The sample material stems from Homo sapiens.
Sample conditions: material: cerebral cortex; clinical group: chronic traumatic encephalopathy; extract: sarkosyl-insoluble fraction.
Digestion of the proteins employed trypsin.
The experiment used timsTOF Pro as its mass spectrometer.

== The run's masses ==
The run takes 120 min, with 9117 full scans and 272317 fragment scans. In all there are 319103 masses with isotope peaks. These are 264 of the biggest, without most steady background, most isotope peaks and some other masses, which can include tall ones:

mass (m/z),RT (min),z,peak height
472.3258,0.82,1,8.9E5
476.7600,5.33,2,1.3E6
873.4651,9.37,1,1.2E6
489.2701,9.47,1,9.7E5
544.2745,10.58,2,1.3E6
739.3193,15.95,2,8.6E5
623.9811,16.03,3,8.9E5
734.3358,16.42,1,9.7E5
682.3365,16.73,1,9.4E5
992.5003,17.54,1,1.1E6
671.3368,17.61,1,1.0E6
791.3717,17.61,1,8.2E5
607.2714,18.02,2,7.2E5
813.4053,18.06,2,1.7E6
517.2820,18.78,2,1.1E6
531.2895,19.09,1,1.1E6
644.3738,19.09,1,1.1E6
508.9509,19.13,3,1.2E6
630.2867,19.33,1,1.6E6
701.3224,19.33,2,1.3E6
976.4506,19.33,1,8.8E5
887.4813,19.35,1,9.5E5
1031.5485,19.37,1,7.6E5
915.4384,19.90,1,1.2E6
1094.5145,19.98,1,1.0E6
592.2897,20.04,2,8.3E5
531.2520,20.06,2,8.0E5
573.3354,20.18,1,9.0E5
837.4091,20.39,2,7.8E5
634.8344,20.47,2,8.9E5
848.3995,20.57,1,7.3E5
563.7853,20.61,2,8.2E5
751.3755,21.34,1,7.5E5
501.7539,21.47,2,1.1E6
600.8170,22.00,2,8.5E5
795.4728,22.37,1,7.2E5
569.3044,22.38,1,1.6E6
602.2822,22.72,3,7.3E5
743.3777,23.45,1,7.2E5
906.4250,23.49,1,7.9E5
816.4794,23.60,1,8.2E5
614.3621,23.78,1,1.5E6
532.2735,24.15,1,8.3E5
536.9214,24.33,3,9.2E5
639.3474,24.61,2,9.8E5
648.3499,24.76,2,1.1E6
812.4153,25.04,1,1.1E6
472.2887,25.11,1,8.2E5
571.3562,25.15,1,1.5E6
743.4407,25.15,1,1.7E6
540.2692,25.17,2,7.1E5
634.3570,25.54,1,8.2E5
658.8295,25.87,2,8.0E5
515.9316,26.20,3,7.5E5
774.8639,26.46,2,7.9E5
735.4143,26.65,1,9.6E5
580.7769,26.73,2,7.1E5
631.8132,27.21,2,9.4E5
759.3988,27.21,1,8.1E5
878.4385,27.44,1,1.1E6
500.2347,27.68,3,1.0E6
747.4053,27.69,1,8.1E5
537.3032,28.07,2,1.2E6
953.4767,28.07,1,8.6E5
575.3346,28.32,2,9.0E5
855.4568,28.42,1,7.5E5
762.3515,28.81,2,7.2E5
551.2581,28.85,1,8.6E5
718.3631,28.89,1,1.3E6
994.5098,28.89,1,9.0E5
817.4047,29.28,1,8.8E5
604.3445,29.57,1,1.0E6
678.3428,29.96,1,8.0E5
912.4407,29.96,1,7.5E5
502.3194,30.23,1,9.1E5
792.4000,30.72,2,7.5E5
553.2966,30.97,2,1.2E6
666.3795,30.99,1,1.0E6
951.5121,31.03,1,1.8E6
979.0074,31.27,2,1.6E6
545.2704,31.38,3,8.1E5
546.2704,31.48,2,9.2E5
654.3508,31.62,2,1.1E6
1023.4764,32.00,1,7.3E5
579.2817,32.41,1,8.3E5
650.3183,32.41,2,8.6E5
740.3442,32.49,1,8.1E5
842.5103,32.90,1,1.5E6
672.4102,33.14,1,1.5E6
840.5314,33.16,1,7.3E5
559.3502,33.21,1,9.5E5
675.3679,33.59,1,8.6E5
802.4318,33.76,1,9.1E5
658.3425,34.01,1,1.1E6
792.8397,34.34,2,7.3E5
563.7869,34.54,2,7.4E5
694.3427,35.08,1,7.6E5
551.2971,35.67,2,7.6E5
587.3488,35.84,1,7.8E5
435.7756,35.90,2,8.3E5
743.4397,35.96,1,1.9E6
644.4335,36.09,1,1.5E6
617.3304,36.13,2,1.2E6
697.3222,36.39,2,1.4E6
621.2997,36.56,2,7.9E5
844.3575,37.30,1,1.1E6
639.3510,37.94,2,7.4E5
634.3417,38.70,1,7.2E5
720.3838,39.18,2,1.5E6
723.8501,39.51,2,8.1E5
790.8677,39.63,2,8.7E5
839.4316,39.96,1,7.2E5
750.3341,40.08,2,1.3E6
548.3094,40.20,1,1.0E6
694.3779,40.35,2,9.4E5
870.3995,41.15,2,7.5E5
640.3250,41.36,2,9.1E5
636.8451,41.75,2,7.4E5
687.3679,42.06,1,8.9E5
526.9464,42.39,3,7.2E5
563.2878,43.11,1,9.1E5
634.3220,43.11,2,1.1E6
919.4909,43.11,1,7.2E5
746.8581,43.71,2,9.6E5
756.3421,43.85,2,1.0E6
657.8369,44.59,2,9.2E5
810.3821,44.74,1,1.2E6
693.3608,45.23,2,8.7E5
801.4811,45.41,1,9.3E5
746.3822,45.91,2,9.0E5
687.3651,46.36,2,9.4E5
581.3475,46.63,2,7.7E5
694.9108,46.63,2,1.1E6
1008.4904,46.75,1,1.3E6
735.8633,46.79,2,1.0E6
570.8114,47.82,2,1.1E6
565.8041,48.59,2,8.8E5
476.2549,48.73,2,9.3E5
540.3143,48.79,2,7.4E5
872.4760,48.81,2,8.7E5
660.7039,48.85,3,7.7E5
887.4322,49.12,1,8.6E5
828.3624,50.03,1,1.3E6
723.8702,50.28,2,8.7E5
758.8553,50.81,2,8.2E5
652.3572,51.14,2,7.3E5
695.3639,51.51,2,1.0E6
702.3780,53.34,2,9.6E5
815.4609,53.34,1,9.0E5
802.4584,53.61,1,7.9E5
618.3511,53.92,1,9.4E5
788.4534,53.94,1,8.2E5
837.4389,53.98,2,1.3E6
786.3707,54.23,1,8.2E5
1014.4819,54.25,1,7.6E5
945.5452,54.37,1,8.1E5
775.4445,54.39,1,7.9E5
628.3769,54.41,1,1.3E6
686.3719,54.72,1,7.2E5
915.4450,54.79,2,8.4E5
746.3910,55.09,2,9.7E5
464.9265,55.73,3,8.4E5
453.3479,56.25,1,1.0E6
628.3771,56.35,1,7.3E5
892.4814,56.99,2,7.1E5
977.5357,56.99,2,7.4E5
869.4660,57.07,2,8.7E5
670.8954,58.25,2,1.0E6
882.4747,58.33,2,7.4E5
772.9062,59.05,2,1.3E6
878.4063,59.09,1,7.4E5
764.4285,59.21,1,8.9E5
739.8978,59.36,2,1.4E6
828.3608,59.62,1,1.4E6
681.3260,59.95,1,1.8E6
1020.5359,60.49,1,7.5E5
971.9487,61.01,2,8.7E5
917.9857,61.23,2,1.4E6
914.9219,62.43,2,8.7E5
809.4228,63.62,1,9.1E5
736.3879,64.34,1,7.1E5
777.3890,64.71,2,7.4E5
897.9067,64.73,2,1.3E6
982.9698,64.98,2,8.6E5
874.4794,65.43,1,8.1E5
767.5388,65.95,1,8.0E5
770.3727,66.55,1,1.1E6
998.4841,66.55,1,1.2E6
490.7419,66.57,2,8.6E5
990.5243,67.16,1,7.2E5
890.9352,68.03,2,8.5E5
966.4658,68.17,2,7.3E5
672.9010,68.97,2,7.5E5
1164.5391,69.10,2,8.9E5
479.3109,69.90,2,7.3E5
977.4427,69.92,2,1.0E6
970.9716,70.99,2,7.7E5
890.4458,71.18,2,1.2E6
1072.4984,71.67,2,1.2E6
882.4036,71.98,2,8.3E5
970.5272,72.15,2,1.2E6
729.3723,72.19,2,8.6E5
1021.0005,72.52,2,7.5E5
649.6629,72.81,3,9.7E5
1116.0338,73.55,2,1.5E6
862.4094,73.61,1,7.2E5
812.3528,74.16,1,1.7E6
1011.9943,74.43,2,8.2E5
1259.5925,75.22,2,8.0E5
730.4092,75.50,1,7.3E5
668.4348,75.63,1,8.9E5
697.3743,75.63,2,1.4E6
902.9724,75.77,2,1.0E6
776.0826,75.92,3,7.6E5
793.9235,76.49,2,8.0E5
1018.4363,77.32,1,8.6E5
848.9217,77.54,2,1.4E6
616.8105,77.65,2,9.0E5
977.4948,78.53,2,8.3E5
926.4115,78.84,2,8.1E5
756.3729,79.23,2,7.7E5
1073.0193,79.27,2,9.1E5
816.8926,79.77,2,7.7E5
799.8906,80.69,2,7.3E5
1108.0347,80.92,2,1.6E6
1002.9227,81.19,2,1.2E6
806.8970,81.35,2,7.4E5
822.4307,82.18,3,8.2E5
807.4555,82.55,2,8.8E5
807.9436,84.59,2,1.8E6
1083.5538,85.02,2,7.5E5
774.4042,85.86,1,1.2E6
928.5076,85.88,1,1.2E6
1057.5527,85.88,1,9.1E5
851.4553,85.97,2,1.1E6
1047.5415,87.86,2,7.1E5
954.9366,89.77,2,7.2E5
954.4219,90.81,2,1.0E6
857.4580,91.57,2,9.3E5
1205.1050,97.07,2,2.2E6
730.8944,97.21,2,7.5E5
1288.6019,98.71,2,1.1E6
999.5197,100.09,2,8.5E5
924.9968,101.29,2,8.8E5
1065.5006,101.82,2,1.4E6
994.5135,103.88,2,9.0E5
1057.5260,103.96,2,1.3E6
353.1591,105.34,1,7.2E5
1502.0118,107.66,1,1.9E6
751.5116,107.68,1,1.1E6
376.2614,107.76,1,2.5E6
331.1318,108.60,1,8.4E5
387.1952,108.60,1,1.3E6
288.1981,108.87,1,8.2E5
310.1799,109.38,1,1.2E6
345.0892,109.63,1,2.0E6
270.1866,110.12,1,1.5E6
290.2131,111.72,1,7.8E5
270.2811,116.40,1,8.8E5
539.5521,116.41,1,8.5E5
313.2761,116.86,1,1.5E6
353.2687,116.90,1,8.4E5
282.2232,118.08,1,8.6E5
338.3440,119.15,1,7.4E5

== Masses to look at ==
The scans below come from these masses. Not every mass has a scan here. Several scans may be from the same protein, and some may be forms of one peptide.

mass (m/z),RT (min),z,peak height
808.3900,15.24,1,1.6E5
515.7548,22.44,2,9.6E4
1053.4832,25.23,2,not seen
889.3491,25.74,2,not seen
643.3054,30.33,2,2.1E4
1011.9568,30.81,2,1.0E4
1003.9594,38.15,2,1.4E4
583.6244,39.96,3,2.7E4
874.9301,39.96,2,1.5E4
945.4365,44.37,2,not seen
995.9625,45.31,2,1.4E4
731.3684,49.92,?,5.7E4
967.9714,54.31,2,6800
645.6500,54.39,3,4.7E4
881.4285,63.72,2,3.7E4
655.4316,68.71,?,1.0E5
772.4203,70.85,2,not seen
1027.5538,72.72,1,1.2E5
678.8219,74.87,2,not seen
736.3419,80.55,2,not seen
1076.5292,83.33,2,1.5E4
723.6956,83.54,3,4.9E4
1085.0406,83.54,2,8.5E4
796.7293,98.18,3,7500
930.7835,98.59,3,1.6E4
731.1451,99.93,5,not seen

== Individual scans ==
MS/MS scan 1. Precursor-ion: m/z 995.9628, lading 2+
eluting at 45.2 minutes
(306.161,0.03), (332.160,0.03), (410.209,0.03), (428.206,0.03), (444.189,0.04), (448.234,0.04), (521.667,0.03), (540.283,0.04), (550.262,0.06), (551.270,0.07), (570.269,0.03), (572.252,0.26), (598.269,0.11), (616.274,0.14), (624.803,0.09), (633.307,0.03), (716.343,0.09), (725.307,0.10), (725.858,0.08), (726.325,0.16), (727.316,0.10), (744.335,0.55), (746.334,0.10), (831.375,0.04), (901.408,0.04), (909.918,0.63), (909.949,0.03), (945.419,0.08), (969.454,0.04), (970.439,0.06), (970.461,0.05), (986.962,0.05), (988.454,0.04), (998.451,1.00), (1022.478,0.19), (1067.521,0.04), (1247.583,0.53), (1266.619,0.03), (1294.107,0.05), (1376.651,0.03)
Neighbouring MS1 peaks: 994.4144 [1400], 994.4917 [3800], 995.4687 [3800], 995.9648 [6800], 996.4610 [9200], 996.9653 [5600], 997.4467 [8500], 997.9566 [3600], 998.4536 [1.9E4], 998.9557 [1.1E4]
Peptide call: TAPSAGMQPQPSLC(pam)SSAMR - very high, 99%
Source protein: Calcium/calmodulin-dependent protein kinase type II subunit gamma (CAMK2G, Q13555)
Fragment assignments: 909.918 [y17^2], 744.335 [b8], 1247.583 [y11], 572.252 [PSAGMQ internal], 1022.478 [y9], 726.325 [b8-H2O], 616.274 [b7], 598.269 [b7-H2O], 727.316 [b8-NH3], 725.307 [y6], 716.343 [a8], 945.419 [y18^2], 551.270 [y5], 986.962 [precursor-H2O^2], 901.408 [y17-NH3^2], 969.454 [b10], 444.189 [PSAGM internal], 1266.619 [b13], 410.209 [b5-H2O], 306.161 [y2], 428.206 [b5]

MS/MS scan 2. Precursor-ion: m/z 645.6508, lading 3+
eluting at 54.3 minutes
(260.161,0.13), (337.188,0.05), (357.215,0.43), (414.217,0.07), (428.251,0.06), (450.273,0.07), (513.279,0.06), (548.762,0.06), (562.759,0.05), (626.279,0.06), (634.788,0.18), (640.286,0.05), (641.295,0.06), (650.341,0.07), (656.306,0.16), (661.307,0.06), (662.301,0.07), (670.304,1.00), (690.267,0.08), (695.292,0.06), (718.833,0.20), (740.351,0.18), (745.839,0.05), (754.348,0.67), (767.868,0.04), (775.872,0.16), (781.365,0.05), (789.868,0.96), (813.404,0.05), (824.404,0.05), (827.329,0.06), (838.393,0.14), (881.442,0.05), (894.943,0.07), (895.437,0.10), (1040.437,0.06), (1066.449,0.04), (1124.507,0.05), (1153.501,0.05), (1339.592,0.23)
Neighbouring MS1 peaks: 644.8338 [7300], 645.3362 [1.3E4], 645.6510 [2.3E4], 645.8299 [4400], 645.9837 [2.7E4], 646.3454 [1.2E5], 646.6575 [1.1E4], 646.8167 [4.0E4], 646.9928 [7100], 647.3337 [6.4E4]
Peptide call: WLNVHYHC(pam)SGAPAAPLQ - very high, 99%
Source protein: Calcium/calmodulin-dependent protein kinase type II subunit gamma (CAMK2G, Q13555)
Fragment assignments: 670.304 [b11^2], 789.868 [b14^2], 754.348 [b13^2], 357.215 [y3], 1339.592 [b11], 718.833 [b12^2], 634.788 [b10^2], 838.393 [b15^2], 260.161 [y2], 895.437 [b16^2 iso1], 650.341 [b5], 894.943 [b16^2], 450.273 [PAAPL internal], 414.217 [b3], 428.251 [y4], 661.307 [b11-H2O^2], 513.279 [b4], 626.279 [b10-NH3^2], 745.839 [b13-NH3^2], 1124.507 [b8], 781.365 [b14-NH3^2], 813.404 [b6], 562.759 [b8^2], 337.188 [PAAP internal]

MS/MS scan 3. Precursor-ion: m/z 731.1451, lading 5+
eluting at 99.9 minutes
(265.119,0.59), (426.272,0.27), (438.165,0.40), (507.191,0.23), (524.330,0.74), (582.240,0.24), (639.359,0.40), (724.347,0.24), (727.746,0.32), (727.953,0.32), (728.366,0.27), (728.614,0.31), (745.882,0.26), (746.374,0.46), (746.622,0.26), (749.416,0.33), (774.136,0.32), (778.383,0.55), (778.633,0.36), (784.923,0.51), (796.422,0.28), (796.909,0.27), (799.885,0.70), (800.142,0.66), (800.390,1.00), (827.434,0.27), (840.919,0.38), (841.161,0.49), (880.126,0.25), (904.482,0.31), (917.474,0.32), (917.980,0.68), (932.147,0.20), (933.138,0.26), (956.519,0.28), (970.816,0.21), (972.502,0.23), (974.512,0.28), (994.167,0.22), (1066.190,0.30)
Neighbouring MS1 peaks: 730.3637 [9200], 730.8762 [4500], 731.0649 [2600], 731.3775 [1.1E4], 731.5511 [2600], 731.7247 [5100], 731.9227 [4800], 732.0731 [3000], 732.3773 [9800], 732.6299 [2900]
Peptide call: EYYSEADASHC(pam)IHQILESVNHIHQHDIVHR - high, 90%
Source protein: Calcium/calmodulin-dependent protein kinase type II subunit gamma (CAMK2G, Q13555)
Fragment assignments: 524.330 [y4], 917.980 [y15^2 iso1], 265.119 [a2], 639.359 [y5], 438.165 [b3-H2O], 727.953 [precursor-NH3^5 iso1], 917.474 [y15^2], 727.746 [precursor-NH3^5], 904.482 [y7], 1066.190 [y27^3], 796.422 [y13^2], 994.167 [y25^3], 932.147 [y23^3]

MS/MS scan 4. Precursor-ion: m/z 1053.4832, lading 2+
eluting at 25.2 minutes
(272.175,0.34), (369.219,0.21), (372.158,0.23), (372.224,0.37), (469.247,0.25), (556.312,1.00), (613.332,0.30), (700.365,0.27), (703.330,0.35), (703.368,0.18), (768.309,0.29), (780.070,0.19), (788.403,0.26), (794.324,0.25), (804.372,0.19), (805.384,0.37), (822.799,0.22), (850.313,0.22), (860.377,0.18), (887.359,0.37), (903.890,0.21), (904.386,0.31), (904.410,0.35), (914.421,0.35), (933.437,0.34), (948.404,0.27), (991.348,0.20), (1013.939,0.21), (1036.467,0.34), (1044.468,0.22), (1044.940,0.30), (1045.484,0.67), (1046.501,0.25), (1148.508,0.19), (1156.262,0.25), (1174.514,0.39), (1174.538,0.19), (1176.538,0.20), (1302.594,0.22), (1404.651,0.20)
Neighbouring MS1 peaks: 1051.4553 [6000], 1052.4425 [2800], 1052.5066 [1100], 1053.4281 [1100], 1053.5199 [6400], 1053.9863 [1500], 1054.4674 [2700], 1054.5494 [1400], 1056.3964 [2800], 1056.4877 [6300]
Peptide call: LSVSSNDTQESGNSSGPSPGAK - very high, 99%
Source protein: Brefeldin A-inhibited guanine nucleotide-exchange protein 1 (ARFGEF1, Q9Y6D6)
Fragment assignments: 556.312 [y6], 1045.484 [y12], 372.224 [y4], 703.330 [b7], 914.421 [b9-H2O], 904.386 [y19^2 iso1], 613.332 [y7], 700.365 [y8], 1302.594 [y14], 1044.468 [precursor-H2O^2], 369.219 [b4-H2O], 903.890 [y19^2], 1148.508 [b11], 1174.538 [y13], 804.372 [b8], 860.377 [y18^2]

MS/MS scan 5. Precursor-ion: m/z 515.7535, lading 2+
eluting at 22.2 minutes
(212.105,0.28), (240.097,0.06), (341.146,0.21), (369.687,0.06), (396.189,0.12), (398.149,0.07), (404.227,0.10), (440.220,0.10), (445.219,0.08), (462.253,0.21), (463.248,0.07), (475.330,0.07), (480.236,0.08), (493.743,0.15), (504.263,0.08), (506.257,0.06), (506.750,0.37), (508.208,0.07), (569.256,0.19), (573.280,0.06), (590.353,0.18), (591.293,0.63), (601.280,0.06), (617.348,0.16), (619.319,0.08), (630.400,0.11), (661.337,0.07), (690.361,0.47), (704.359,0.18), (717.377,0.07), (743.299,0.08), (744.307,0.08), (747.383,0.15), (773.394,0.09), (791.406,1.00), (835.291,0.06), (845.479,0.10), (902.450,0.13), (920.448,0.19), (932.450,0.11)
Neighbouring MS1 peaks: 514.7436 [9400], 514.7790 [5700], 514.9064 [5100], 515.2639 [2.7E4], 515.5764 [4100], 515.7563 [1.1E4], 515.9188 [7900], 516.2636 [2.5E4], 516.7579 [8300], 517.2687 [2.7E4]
Peptide call: QE(-h2o)TVEC(pam)LR - moderate, 80%
Source protein: Calcium/calmodulin-dependent protein kinase type II subunit gamma (CAMK2G, Q13555), if the peptide is right
Fragment assignments: 791.406 [y6], 591.293 [y4], 690.361 [y5], 506.750 [precursor-H2O^2], 212.105 [a2], 462.253 [y3], 341.146 [b3], 569.256 [b5], 902.450 [y7], 440.220 [b4], 773.394 [y6-H2O], 743.299 [b6], 445.219 [y3-NH3], 240.097 [b2], 573.280 [y4-H2O]

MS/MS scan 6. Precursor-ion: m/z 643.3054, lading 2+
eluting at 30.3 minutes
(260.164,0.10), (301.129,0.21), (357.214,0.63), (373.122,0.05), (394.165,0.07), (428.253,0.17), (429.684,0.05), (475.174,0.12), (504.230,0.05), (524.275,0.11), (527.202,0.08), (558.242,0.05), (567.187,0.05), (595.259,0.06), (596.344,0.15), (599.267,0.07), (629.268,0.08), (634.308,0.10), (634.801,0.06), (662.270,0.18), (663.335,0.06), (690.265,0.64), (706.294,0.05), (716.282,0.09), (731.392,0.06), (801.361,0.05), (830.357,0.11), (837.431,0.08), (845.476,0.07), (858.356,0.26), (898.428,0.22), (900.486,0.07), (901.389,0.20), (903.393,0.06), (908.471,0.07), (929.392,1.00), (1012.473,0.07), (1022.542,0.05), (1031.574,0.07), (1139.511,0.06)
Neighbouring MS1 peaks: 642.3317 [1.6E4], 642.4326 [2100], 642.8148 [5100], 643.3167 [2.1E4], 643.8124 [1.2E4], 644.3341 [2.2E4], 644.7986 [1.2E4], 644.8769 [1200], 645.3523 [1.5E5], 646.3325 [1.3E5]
Compared with scan 2, this peptide measures about 649.33 Da lighter. Recurring here: that scan's y2, y3 and y4. Shifted by that mass, divided by the ion's charge: that scan's b8 to 475.174 (b3 here), b11 to 690.265 (b6 here), b12^2 to 394.165 (b7^2 here), b13^2 to 429.684 (b8^2 here).
Peptide call: YHC(pam)SGAPAAPLQ - very high, 99%
Source protein: Calcium/calmodulin-dependent protein kinase type II subunit gamma (CAMK2G, Q13555)
Fragment assignments: 929.392 [b9], 690.265 [b6], 357.214 [y3], 858.356 [b8], 301.129 [b2], 662.270 [a6], 428.253 [y4], 596.344 [y6], 475.174 [b3], 830.357 [a8], 260.164 [y2], 634.308 [precursor-H2O^2], 394.165 [b7^2], 1139.511 [b11], 634.801 [precursor-NH3^2], 429.684 [b8^2]

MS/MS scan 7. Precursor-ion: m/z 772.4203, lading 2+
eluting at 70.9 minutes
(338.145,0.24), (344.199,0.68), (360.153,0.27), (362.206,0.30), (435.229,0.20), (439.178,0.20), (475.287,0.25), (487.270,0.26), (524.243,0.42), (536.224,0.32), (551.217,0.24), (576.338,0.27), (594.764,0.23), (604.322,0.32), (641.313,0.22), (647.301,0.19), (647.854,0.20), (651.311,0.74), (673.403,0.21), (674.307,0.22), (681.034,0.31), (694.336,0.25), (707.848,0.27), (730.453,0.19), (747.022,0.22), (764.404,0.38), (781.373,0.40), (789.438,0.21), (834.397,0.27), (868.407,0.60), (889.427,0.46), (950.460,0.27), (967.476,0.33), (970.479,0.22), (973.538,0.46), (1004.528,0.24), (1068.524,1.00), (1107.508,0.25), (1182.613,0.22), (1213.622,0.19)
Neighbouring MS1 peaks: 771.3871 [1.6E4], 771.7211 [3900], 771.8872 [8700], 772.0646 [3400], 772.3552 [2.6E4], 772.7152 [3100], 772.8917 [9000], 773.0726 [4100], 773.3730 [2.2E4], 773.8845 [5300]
Peptide call: FTLLTVSSGITEM(ox)K selected as M+1 - high, 90%
Source protein: Brefeldin A-inhibited guanine nucleotide-exchange protein 1 (ARFGEF1, Q9Y6D6)
Fragment assignments: 1068.524 [y10], 344.199 [b3-H2O], 868.407 [y8], 524.243 [y4], 781.373 [y7], 967.476 [y9], 362.206 [b3], 950.460 [y9-NH3], 576.338 [b5], 475.287 [b4], 694.336 [y6], 1004.528 [y10-CH4SO], 647.854 [y12^2]

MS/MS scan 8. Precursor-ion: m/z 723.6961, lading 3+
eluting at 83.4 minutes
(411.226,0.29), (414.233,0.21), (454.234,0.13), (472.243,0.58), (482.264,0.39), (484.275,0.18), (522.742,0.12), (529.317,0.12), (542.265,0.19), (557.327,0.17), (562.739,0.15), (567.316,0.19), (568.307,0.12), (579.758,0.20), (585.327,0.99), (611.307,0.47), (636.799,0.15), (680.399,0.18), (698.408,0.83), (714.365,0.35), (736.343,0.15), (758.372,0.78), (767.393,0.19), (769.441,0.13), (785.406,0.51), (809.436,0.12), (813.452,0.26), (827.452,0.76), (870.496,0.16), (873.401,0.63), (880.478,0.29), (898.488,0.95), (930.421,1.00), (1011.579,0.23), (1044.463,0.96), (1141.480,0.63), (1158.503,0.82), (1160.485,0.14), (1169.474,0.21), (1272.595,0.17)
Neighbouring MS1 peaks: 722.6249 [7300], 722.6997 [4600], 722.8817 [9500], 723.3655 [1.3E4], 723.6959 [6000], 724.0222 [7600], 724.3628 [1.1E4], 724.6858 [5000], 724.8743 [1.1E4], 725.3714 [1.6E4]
Peptide call: ITEQLIEAINNGDFEAYTK - very high, 99%
Source protein: Calcium/calmodulin-dependent protein kinase type II subunit gamma (CAMK2G, Q13555)
Fragment assignments: 930.421 [y8], 585.327 [b5], 1044.463 [y9], 898.488 [b8], 698.408 [b6], 1158.503 [y10], 758.372 [y6], 827.452 [b7], 873.401 [y7], 1141.480 [y10-NH3], 472.243 [b4], 611.307 [y5], 482.264 [y4], 411.226 [y3], 880.478 [b8-H2O], 1011.579 [b9], 579.758 [y10^2], 567.316 [b5-H2O], 680.399 [b6-H2O], 484.275 [EQLI internal], 870.496 [a8], 736.343 [y13^2], 454.234 [b4-H2O], 522.742 [y9^2], 568.307 [b5-NH3], 809.436 [b7-H2O]

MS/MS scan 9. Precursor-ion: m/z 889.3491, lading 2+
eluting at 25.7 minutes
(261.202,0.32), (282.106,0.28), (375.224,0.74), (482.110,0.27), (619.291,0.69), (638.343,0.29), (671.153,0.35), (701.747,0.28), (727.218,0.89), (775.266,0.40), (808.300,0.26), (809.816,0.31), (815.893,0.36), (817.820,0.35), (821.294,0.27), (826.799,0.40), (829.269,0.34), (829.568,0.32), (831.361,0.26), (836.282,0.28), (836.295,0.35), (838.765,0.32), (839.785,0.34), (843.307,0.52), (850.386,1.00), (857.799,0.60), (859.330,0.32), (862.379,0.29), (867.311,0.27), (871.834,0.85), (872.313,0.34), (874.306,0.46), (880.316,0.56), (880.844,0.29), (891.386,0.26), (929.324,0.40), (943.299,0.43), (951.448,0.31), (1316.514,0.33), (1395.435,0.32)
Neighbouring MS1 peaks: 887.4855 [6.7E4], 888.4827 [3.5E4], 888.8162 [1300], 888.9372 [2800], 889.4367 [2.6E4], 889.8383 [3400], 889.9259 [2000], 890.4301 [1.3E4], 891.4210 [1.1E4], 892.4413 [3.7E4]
Peptide call: GSTESC(triox)NTTTEDEDLK - low, 40%
Source protein: Calcium/calmodulin-dependent protein kinase type II subunit gamma (CAMK2G, Q13555), if the peptide is right
Fragment assignments: 727.218 [b7], 375.224 [y3], 619.291 [y5], 929.324 [b9], 1316.514 [y11], 880.844 [precursor-NH3^2]

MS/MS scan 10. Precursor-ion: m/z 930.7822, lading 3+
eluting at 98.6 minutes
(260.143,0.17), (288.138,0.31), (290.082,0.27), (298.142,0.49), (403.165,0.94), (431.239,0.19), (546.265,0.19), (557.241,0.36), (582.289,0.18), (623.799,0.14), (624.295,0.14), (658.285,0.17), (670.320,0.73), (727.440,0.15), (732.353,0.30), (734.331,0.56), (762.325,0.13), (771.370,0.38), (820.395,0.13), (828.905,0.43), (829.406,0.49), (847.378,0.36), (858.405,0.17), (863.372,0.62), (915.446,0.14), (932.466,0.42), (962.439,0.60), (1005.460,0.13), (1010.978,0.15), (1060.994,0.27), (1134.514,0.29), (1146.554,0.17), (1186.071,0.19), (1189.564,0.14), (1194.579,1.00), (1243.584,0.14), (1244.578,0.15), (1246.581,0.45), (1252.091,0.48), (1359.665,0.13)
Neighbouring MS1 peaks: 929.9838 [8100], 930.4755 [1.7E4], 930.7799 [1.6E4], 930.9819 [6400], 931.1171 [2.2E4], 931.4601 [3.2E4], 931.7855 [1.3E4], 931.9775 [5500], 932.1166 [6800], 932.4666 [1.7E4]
Peptide call: IC(pam)DPGLTSFEPEALGNLVEGMDFHK - very high, 99%
Source protein: Calcium/calmodulin-dependent protein kinase type II subunit gamma (CAMK2G, Q13555)
Fragment assignments: 1194.579 [y22^2], 403.165 [b3], 670.320 [b6], 863.372 [y7], 962.439 [y8], 734.331 [y6], 298.142 [PEA internal], 829.406 [y15^2 iso1], 1252.091 [y23^2], 1246.581 [y11], 828.905 [y15^2], 771.370 [b7], 557.241 [b5], 288.138 [b2], 1134.514 [b10], 290.082 [C(pam)D internal], 1060.994 [y19^2], 546.265 [y4], 1186.071 [y22-NH3^2], 431.239 [y3], 582.289 [PEALGN internal], 858.405 [b8], 260.143 [a2], 1243.584 [y23-NH3^2], 1189.564 [y10], 623.799 [y11^2], 1359.665 [y12], 820.395 [y15-NH3^2], 1005.460 [b9]

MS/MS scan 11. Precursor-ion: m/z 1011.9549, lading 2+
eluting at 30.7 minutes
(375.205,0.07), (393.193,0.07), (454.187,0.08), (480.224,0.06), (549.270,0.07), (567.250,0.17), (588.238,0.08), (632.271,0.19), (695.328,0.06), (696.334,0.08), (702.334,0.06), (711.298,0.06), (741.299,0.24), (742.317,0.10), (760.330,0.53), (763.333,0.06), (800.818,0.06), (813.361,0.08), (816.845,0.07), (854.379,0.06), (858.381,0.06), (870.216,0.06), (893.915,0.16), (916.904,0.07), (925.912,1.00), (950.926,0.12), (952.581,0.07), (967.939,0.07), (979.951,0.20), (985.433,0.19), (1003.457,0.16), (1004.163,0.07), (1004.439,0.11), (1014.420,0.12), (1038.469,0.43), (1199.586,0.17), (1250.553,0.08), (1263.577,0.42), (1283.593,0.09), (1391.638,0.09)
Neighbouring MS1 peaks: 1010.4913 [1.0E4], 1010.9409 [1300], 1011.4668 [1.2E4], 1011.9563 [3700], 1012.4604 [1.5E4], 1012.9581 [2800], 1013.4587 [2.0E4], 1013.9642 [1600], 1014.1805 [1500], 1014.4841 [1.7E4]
Peptide call: TAPSAGM(ox)QPQPSLC(pam)SSAM(ox)R - very high, 99%
Source protein: Calcium/calmodulin-dependent protein kinase type II subunit gamma (CAMK2G, Q13555)
Fragment assignments: 925.912 [y17^2], 760.330 [b8], 1038.469 [y9], 1263.577 [y11], 741.299 [y6], 979.951 [precursor-CH4SO^2], 985.433 [b10], 632.271 [b7], 567.250 [y5], 1199.586 [y11-CH4SO], 893.915 [y17-CH4SO^2], 1003.457 [precursor-NH3^2], 742.317 [b8-H2O], 1391.638 [y12], 696.334 [y12^2], 393.193 [y3], 916.904 [y17-H2O^2], 480.224 [y4], 854.379 [y7]

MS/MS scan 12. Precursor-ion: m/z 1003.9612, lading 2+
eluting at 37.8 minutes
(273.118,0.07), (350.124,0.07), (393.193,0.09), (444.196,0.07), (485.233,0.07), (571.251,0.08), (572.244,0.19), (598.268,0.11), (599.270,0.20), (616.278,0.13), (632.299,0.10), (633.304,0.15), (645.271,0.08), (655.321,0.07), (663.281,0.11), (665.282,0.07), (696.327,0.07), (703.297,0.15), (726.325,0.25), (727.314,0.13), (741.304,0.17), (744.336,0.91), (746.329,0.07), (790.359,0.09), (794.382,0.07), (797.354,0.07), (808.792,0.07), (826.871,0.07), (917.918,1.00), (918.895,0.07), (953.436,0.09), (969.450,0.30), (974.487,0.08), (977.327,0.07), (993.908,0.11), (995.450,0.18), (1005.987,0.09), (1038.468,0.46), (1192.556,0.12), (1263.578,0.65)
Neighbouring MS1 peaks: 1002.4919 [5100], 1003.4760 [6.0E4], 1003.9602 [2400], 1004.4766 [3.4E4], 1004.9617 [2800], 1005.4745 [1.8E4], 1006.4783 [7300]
Relative to scan 11, this peptide measures about 15.99 Da lighter. Recurring here: that scan's y3, y6, y9, y11 and y12^2. Moved by the same mass, divided by the ion's charge: scan 11's b7 to 616.278, b8 to 744.336, b10 to 969.450, y17^2 to 917.918.
Peptide call: TAPSAGMQPQPSLC(pam)SSAM(ox)R - very high, 99%
Source protein: Calcium/calmodulin-dependent protein kinase type II subunit gamma (CAMK2G, Q13555)
Fragment assignments: 917.918 [y17^2], 744.336 [b8], 1263.578 [y11], 1038.468 [y9], 969.450 [b10], 726.325 [b8-H2O], 995.450 [precursor-NH3^2], 741.304 [y6], 727.314 [b8-NH3], 616.278 [b7], 598.268 [b7-H2O], 632.299 [y11^2], 953.436 [y18^2], 393.193 [y3], 790.359 [y14^2], 444.196 [PSAGM internal], 696.327 [y12^2], 485.233 [b6]

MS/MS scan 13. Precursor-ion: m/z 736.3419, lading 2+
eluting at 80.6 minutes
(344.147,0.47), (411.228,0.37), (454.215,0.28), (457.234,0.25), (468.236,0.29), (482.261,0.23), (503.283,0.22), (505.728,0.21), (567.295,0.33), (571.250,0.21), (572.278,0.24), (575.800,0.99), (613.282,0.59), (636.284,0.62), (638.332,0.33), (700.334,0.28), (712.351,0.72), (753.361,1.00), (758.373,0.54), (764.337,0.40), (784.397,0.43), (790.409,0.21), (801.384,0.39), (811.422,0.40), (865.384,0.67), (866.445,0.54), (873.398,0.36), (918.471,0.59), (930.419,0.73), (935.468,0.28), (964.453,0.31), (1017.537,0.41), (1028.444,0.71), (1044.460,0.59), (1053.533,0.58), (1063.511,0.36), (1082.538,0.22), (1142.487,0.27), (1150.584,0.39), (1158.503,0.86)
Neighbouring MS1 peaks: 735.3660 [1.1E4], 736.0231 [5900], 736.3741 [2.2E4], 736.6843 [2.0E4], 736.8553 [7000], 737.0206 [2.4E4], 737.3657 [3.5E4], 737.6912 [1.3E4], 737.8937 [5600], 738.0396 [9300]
Against scan 8, this peptide measures about 697.40 Da lighter. The peaks in common include scan 8's y3, y4, y6, y7, y8, y9 and y10.
Peptide call: EAINNGDFEAYTK - very high, 99%
Source protein: Calcium/calmodulin-dependent protein kinase type II subunit gamma (CAMK2G, Q13555) (or a close relative)
Fragment assignments: 1158.503 [y10], 930.419 [y8], 1044.460 [y9], 758.373 [y6], 411.228 [y3], 873.398 [y7], 482.261 [y4], 571.250 [y10-NH3^2]

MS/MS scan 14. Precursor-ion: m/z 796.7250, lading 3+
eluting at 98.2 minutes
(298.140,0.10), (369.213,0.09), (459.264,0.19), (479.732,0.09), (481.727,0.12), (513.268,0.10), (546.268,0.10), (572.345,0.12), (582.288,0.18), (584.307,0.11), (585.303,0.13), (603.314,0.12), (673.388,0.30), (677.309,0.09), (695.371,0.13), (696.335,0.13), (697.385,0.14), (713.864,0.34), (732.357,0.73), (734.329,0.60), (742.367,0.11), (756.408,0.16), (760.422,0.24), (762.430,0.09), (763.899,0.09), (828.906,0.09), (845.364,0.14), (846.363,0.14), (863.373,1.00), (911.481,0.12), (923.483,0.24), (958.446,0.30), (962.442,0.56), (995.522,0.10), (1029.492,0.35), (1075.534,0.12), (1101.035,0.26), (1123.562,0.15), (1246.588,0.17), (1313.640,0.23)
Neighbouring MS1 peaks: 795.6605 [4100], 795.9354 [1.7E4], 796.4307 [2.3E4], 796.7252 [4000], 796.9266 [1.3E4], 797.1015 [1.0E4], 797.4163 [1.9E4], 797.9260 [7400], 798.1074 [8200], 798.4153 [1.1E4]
Against scan 10, this peptide measures about 402.17 Da lighter. The peaks in common include scan 10's y4, y6, y7, y8, y11 and y15^2. Shifted by that mass: that scan's b10 to 732.357 (b7 here).
Peptide call: PGLTSFEPEALGNLVEGMDFHK - very high, 99%
Source protein: Calcium/calmodulin-dependent protein kinase type II subunit gamma (CAMK2G, Q13555)
Fragment assignments: 863.373 [y7], 732.357 [b7], 734.329 [y6], 962.442 [y8], 1029.492 [b10], 958.446 [b9], 1313.640 [b13], 582.288 [PEALGN internal], 1246.588 [y11], 846.363 [y7-H2O iso1], 845.364 [y7-H2O], 585.303 [b6-H2O], 603.314 [b6], 1075.534 [y9], 481.727 [y8^2], 298.140 [PEA internal], 546.268 [y4], 369.213 [b4], 828.906 [y15^2], 677.309 [y5]

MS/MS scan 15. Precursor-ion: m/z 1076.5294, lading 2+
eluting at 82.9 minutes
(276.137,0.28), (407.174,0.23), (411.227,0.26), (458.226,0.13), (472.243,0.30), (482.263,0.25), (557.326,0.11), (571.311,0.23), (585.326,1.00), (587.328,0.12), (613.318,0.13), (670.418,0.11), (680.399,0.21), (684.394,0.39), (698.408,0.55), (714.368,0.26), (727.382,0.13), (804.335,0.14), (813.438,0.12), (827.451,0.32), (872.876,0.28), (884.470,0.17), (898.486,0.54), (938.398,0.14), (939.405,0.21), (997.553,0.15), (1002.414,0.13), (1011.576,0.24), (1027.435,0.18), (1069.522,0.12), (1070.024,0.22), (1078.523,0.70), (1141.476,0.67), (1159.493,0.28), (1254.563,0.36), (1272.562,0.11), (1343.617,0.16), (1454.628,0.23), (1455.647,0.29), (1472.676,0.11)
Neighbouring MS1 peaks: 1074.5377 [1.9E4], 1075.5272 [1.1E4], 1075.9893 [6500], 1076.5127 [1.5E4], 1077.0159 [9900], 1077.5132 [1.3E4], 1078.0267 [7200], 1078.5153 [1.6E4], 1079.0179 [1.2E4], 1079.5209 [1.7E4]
Against scan 8, the neutral mass is about 17.02 Da lighter. Shared peaks include scan 8's b4, b5, b6, b7, b8, b9, y3 and y4. Moved by the same mass: scan 8's y9 to 1027.435, y10 to 1141.476.
Peptide call: ITEQLIEAINN(-nh3)GDFEAYTK - low, 60%; ITEQLIEAIN(-nh3)NGDFEAYTK - very low, 5%
The site of the modification is ambiguous.
Source protein: Calcium/calmodulin-dependent protein kinase type II subunit gamma (CAMK2G, Q13555), if the peptide is right
Fragment assignments (best match): 585.326 [b5], 1141.476 [y10], 698.408 [b6], 898.486 [b8], 1254.563 [y11], 827.451 [b7], 472.243 [b4], 411.227 [y3], 482.263 [y4], 1011.576 [b9], 1454.628 [y13], 680.399 [b6-H2O], 1027.435 [y9], 557.326 [a5], 670.418 [a6]

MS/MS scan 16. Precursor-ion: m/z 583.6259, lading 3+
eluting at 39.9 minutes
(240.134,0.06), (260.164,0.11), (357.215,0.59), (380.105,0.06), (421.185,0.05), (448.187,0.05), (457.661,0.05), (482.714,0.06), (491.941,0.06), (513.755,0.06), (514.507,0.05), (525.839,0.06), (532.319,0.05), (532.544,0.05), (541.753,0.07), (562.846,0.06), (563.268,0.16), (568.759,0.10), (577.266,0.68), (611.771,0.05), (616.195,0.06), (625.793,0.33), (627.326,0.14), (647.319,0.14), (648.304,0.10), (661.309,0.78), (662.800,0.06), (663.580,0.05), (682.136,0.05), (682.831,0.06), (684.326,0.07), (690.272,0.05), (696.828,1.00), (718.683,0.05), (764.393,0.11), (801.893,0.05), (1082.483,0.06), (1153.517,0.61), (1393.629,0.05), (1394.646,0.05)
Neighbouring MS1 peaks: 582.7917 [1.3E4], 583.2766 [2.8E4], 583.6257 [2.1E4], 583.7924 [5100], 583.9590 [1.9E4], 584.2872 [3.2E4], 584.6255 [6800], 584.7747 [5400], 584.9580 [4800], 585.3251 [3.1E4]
Against scan 2, this peptide measures about 186.07 Da lighter. Recurring here: that scan's y2 and y3. Moved by the same mass, divided by the ion's charge: scan 2's b6 to 627.326 (b5 here), b10^2 to 541.753 (b9^2 here), b11 to 1153.517 (b10 here), b11^2 to 577.266 (b10^2 here), b12^2 to 625.793 (b11^2 here).
Peptide call: LNVHYHC(pam)SGAPAAPLQ - very high, 99%
Source protein: Calcium/calmodulin-dependent protein kinase type II subunit gamma (CAMK2G, Q13555)
Fragment assignments: 696.828 [b13^2], 661.309 [b12^2], 577.266 [b10^2], 1153.517 [b10], 357.215 [y3], 625.793 [b11^2], 627.326 [b5], 260.164 [y2], 764.393 [b6], 568.759 [b10-NH3^2], 541.753 [b9^2], 1082.483 [b9], 240.134 [APA internal], 801.893 [b15^2]

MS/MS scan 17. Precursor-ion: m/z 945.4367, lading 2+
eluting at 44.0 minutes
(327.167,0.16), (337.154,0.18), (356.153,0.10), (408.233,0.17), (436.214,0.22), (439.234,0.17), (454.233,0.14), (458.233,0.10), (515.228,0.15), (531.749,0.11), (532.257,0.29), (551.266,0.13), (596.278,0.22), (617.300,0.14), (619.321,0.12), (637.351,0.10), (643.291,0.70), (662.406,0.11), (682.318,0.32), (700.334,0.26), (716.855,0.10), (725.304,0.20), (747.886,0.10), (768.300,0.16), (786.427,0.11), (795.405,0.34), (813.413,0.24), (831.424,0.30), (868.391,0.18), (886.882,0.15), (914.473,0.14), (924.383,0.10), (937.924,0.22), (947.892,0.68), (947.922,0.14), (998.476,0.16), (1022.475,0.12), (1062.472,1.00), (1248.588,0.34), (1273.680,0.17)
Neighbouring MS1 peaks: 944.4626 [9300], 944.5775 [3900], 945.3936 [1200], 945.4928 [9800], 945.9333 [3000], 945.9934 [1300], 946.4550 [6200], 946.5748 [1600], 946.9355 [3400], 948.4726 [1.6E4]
Against scan 1, this peptide measures about 101.05 Da lighter. Shared peaks include that scan's y5, y6 and y9. Moved by the same mass: scan 1's b7 to 515.228 (b6 here), b8 to 643.291 (b7 here), b10 to 868.391 (b9 here).
Peptide call: APSAGMQPQPSLC(pam)SSAMR - high, 85%
Source protein: Calcium/calmodulin-dependent protein kinase type II subunit gamma (CAMK2G, Q13555)
Fragment assignments: 643.291 [b7], 725.304 [y6], 868.391 [b9], 327.167 [b4], 515.228 [b6], 551.266 [y5], 1022.475 [y9]

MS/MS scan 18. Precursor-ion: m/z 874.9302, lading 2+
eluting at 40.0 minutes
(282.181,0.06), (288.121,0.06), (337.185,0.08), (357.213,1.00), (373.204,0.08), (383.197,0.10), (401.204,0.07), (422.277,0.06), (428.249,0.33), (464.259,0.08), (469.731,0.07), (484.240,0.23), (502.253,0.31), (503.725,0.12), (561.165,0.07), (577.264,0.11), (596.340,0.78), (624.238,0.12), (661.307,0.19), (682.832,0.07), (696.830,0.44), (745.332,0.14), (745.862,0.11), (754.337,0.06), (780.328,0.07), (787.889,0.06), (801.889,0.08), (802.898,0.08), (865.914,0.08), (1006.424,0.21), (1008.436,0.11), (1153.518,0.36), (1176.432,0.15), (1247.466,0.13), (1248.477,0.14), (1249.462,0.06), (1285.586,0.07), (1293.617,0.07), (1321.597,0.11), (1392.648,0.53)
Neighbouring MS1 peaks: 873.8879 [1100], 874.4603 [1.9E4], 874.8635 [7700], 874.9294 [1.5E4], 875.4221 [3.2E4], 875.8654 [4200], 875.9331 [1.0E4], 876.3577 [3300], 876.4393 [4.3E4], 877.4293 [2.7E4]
The same neutral mass as scan 16, in a different charge state and at about the same time. The peaks in common include scan 16's b10, b10^2, b12^2, b13^2, b15^2 and y3.
Peptide call: LNVHYHC(pam)SGAPAAPLQ - high, 85%
Source protein: Calcium/calmodulin-dependent protein kinase type II subunit gamma (CAMK2G, Q13555)
Fragment assignments: 357.213 [y3], 596.340 [y6], 1392.648 [b13], 696.830 [b13^2], 1153.518 [b10], 428.249 [y4], 661.307 [b12^2], 1008.436 [b8-NH3], 577.264 [b10^2], 1321.597 [b12], 337.185 [PAAP internal], 865.914 [precursor-H2O^2], 464.259 [b4], 801.889 [b15^2], 1285.586 [y12], 1293.617 [a12], 282.181 [APL internal]

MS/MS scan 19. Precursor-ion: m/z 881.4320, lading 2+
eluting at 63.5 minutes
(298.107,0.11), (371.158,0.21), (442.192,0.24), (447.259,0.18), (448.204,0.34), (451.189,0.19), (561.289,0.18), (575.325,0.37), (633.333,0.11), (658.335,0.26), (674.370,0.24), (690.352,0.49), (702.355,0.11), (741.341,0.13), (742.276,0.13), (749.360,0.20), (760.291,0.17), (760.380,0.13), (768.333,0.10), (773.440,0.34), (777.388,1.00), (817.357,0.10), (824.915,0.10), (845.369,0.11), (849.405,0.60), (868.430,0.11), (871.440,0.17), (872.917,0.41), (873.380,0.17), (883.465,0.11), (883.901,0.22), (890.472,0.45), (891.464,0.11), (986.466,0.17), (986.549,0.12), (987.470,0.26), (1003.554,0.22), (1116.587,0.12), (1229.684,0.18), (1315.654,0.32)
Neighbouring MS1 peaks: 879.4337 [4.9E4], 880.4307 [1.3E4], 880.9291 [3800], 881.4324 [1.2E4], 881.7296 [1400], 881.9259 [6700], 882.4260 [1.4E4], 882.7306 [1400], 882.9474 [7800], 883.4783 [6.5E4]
Peptide call: SGTNC(pam)LENVVILN(deam)GEK - very low, 35%
Source protein: Brefeldin A-inhibited guanine nucleotide-exchange protein 1 (ARFGEF1, Q9Y6D6), if the peptide is right
Fragment assignments: 872.917 [precursor-NH3^2], 773.440 [y7], 448.204 [y4], 674.370 [y6], 561.289 [y5], 986.549 [y9]

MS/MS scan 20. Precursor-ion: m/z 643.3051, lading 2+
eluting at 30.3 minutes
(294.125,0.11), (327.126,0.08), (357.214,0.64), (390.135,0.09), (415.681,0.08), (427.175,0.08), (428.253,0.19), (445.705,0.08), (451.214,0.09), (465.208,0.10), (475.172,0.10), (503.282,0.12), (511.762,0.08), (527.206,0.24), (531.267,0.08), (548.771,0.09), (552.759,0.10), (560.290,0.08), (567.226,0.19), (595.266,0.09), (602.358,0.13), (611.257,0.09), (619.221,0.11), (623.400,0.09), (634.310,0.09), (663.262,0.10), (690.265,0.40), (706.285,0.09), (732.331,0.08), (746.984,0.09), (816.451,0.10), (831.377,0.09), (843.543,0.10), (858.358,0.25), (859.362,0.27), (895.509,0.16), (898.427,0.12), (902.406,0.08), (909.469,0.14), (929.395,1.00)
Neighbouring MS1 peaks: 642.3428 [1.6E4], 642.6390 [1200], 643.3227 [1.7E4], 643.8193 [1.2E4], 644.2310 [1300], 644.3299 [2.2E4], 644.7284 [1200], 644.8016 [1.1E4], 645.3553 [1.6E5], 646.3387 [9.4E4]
Same precursor as scan 6 and at about the same time. Shared peaks include that scan's b3, b6, b8, b9, y3 and y4.
Peptide call: YHC(pam)SGAPAAPLQ - moderate, 80%
Source protein: Calcium/calmodulin-dependent protein kinase type II subunit gamma (CAMK2G, Q13555), if the peptide is right
Fragment assignments: 929.395 [b9], 357.214 [y3], 690.265 [b6], 858.358 [b8], 428.253 [y4], 619.221 [b5], 552.759 [y11-H2O^2], 475.172 [b3], 465.208 [b9^2], 634.310 [precursor-H2O^2]

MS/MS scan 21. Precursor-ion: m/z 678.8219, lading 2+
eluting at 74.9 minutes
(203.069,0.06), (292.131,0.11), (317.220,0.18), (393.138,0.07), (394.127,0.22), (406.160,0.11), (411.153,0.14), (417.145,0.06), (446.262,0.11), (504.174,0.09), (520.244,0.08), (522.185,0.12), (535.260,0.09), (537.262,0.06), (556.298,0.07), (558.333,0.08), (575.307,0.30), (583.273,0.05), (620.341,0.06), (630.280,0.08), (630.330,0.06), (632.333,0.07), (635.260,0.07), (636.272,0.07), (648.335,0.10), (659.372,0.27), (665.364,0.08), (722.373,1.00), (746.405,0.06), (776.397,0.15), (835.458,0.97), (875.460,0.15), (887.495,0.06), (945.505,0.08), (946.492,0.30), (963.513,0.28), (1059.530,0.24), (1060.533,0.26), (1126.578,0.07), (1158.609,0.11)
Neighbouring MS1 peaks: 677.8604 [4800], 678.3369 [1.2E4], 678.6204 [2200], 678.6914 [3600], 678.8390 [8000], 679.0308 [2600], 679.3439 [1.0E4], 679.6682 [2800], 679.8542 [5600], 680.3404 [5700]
Peptide call: DDYQLFEELGK - very high, 99%
Source protein: Calcium/calmodulin-dependent protein kinase type II subunit gamma (CAMK2G, Q13555)
Fragment assignments: 722.373 [y6], 835.458 [y7], 946.492 [y8-NH3], 575.307 [y5], 963.513 [y8], 394.127 [b3], 317.220 [y3], 522.185 [b4], 292.131 [YQ internal], 446.262 [y4], 406.160 [FEE internal], 504.174 [b4-H2O], 945.505 [y8-H2O], 520.244 [DYQL internal], 635.260 [b5], 1126.578 [y9], 203.069 [a2]

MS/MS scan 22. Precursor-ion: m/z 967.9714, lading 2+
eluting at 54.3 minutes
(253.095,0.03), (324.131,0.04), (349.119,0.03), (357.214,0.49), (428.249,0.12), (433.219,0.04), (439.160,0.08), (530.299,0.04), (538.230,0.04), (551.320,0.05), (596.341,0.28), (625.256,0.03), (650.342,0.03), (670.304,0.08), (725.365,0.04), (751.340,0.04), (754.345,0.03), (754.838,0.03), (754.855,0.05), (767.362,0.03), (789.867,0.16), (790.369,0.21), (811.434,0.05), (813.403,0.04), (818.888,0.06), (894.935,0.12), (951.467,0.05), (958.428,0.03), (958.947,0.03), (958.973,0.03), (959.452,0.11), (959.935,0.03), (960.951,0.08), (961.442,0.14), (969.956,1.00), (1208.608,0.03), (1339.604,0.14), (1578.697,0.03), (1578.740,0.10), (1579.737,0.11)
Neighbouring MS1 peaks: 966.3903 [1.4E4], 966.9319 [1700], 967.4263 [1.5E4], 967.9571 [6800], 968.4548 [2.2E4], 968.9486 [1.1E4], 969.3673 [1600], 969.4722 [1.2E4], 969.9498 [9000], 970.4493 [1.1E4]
The same neutral mass as scan 2, in a different charge state and at about the same time. The peaks in common include that scan's b6, b11, b11^2, b13^2, b14^2, b16^2, y3 and y4.
Peptide call: WLNVHYHC(pam)SGAPAAPLQ - high, 90%
Source protein: Calcium/calmodulin-dependent protein kinase type II subunit gamma (CAMK2G, Q13555)
Fragment assignments: 357.214 [y3], 596.341 [y6], 790.369 [b14^2 iso1], 789.867 [b14^2], 1339.604 [b11], 428.249 [y4], 894.935 [b16^2], 1579.737 [b14 iso1], 959.452 [precursor-NH3^2], 1578.740 [b14], 670.304 [b11^2], 811.434 [y9], 813.403 [b6], 958.973 [precursor-H2O^2], 650.342 [b5], 754.345 [b13^2]

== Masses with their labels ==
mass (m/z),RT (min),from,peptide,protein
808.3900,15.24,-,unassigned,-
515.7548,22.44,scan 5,QE(-h2o)TVEC(pam)LR (uncertain),"CAMK2G, if the peptide is right"
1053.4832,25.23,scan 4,LSVSSNDTQESGNSSGPSPGAK,ARFGEF1
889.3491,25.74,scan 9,GSTESC(triox)NTTTEDEDLK (only a guess),"CAMK2G, if the peptide is right"
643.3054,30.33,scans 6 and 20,YHC(pam)SGAPAAPLQ,CAMK2G
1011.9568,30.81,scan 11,TAPSAGM(ox)QPQPSLC(pam)SSAM(ox)R,CAMK2G
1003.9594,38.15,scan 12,TAPSAGMQPQPSLC(pam)SSAM(ox)R,CAMK2G
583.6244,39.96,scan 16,LNVHYHC(pam)SGAPAAPLQ,CAMK2G
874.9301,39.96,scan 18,LNVHYHC(pam)SGAPAAPLQ,CAMK2G
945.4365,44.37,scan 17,APSAGMQPQPSLC(pam)SSAMR,CAMK2G
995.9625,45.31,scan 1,TAPSAGMQPQPSLC(pam)SSAMR,CAMK2G
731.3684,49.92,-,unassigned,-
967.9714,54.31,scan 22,WLNVHYHC(pam)SGAPAAPLQ,CAMK2G
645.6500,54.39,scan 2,WLNVHYHC(pam)SGAPAAPLQ,CAMK2G
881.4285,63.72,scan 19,SGTNC(pam)LENVVILN(deam)GEK (only a guess),"ARFGEF1, if the peptide is right"
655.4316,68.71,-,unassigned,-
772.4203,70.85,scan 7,FTLLTVSSGITEM(ox)K selected as M+1,ARFGEF1
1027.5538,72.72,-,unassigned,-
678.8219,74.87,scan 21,DDYQLFEELGK,CAMK2G
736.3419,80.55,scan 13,EAINNGDFEAYTK,CAMK2G (or a close relative)
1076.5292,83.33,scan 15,ITEQLIEAINN(-nh3)GDFEAYTK (uncertain),"CAMK2G, if the peptide is right"
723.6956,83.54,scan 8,ITEQLIEAINNGDFEAYTK,CAMK2G
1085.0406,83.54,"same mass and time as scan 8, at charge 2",ITEQLIEAINNGDFEAYTK,CAMK2G
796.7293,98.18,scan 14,PGLTSFEPEALGNLVEGMDFHK,CAMK2G
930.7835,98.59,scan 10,IC(pam)DPGLTSFEPEALGNLVEGMDFHK,CAMK2G
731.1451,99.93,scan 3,EYYSEADASHC(pam)IHQILESVNHIHQHDIVHR,CAMK2G

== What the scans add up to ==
- Scans 1, 2, 3, 6, 8, 10, 11, 12, 13, 14, 16, 17, 18, 21 and 22: 11 peptides of Calcium/calmodulin-dependent protein kinase type II subunit gamma (CAMK2G, Q13555). These scans cover residues 12-22, 106-135, 408-426, 433-476 and 542-558 of its 558 residues. 1 of the peptides could also come from a close relative. Scans 5, 9, 15 and 20 may belong here too.
- Scans 4 and 7: 2 peptides of Brefeldin A-inhibited guanine nucleotide-exchange protein 1 (ARFGEF1, Q9Y6D6). These scans cover residues 393-414 and 1006-1019 of its 1849 residues. Scan 19 may belong here too.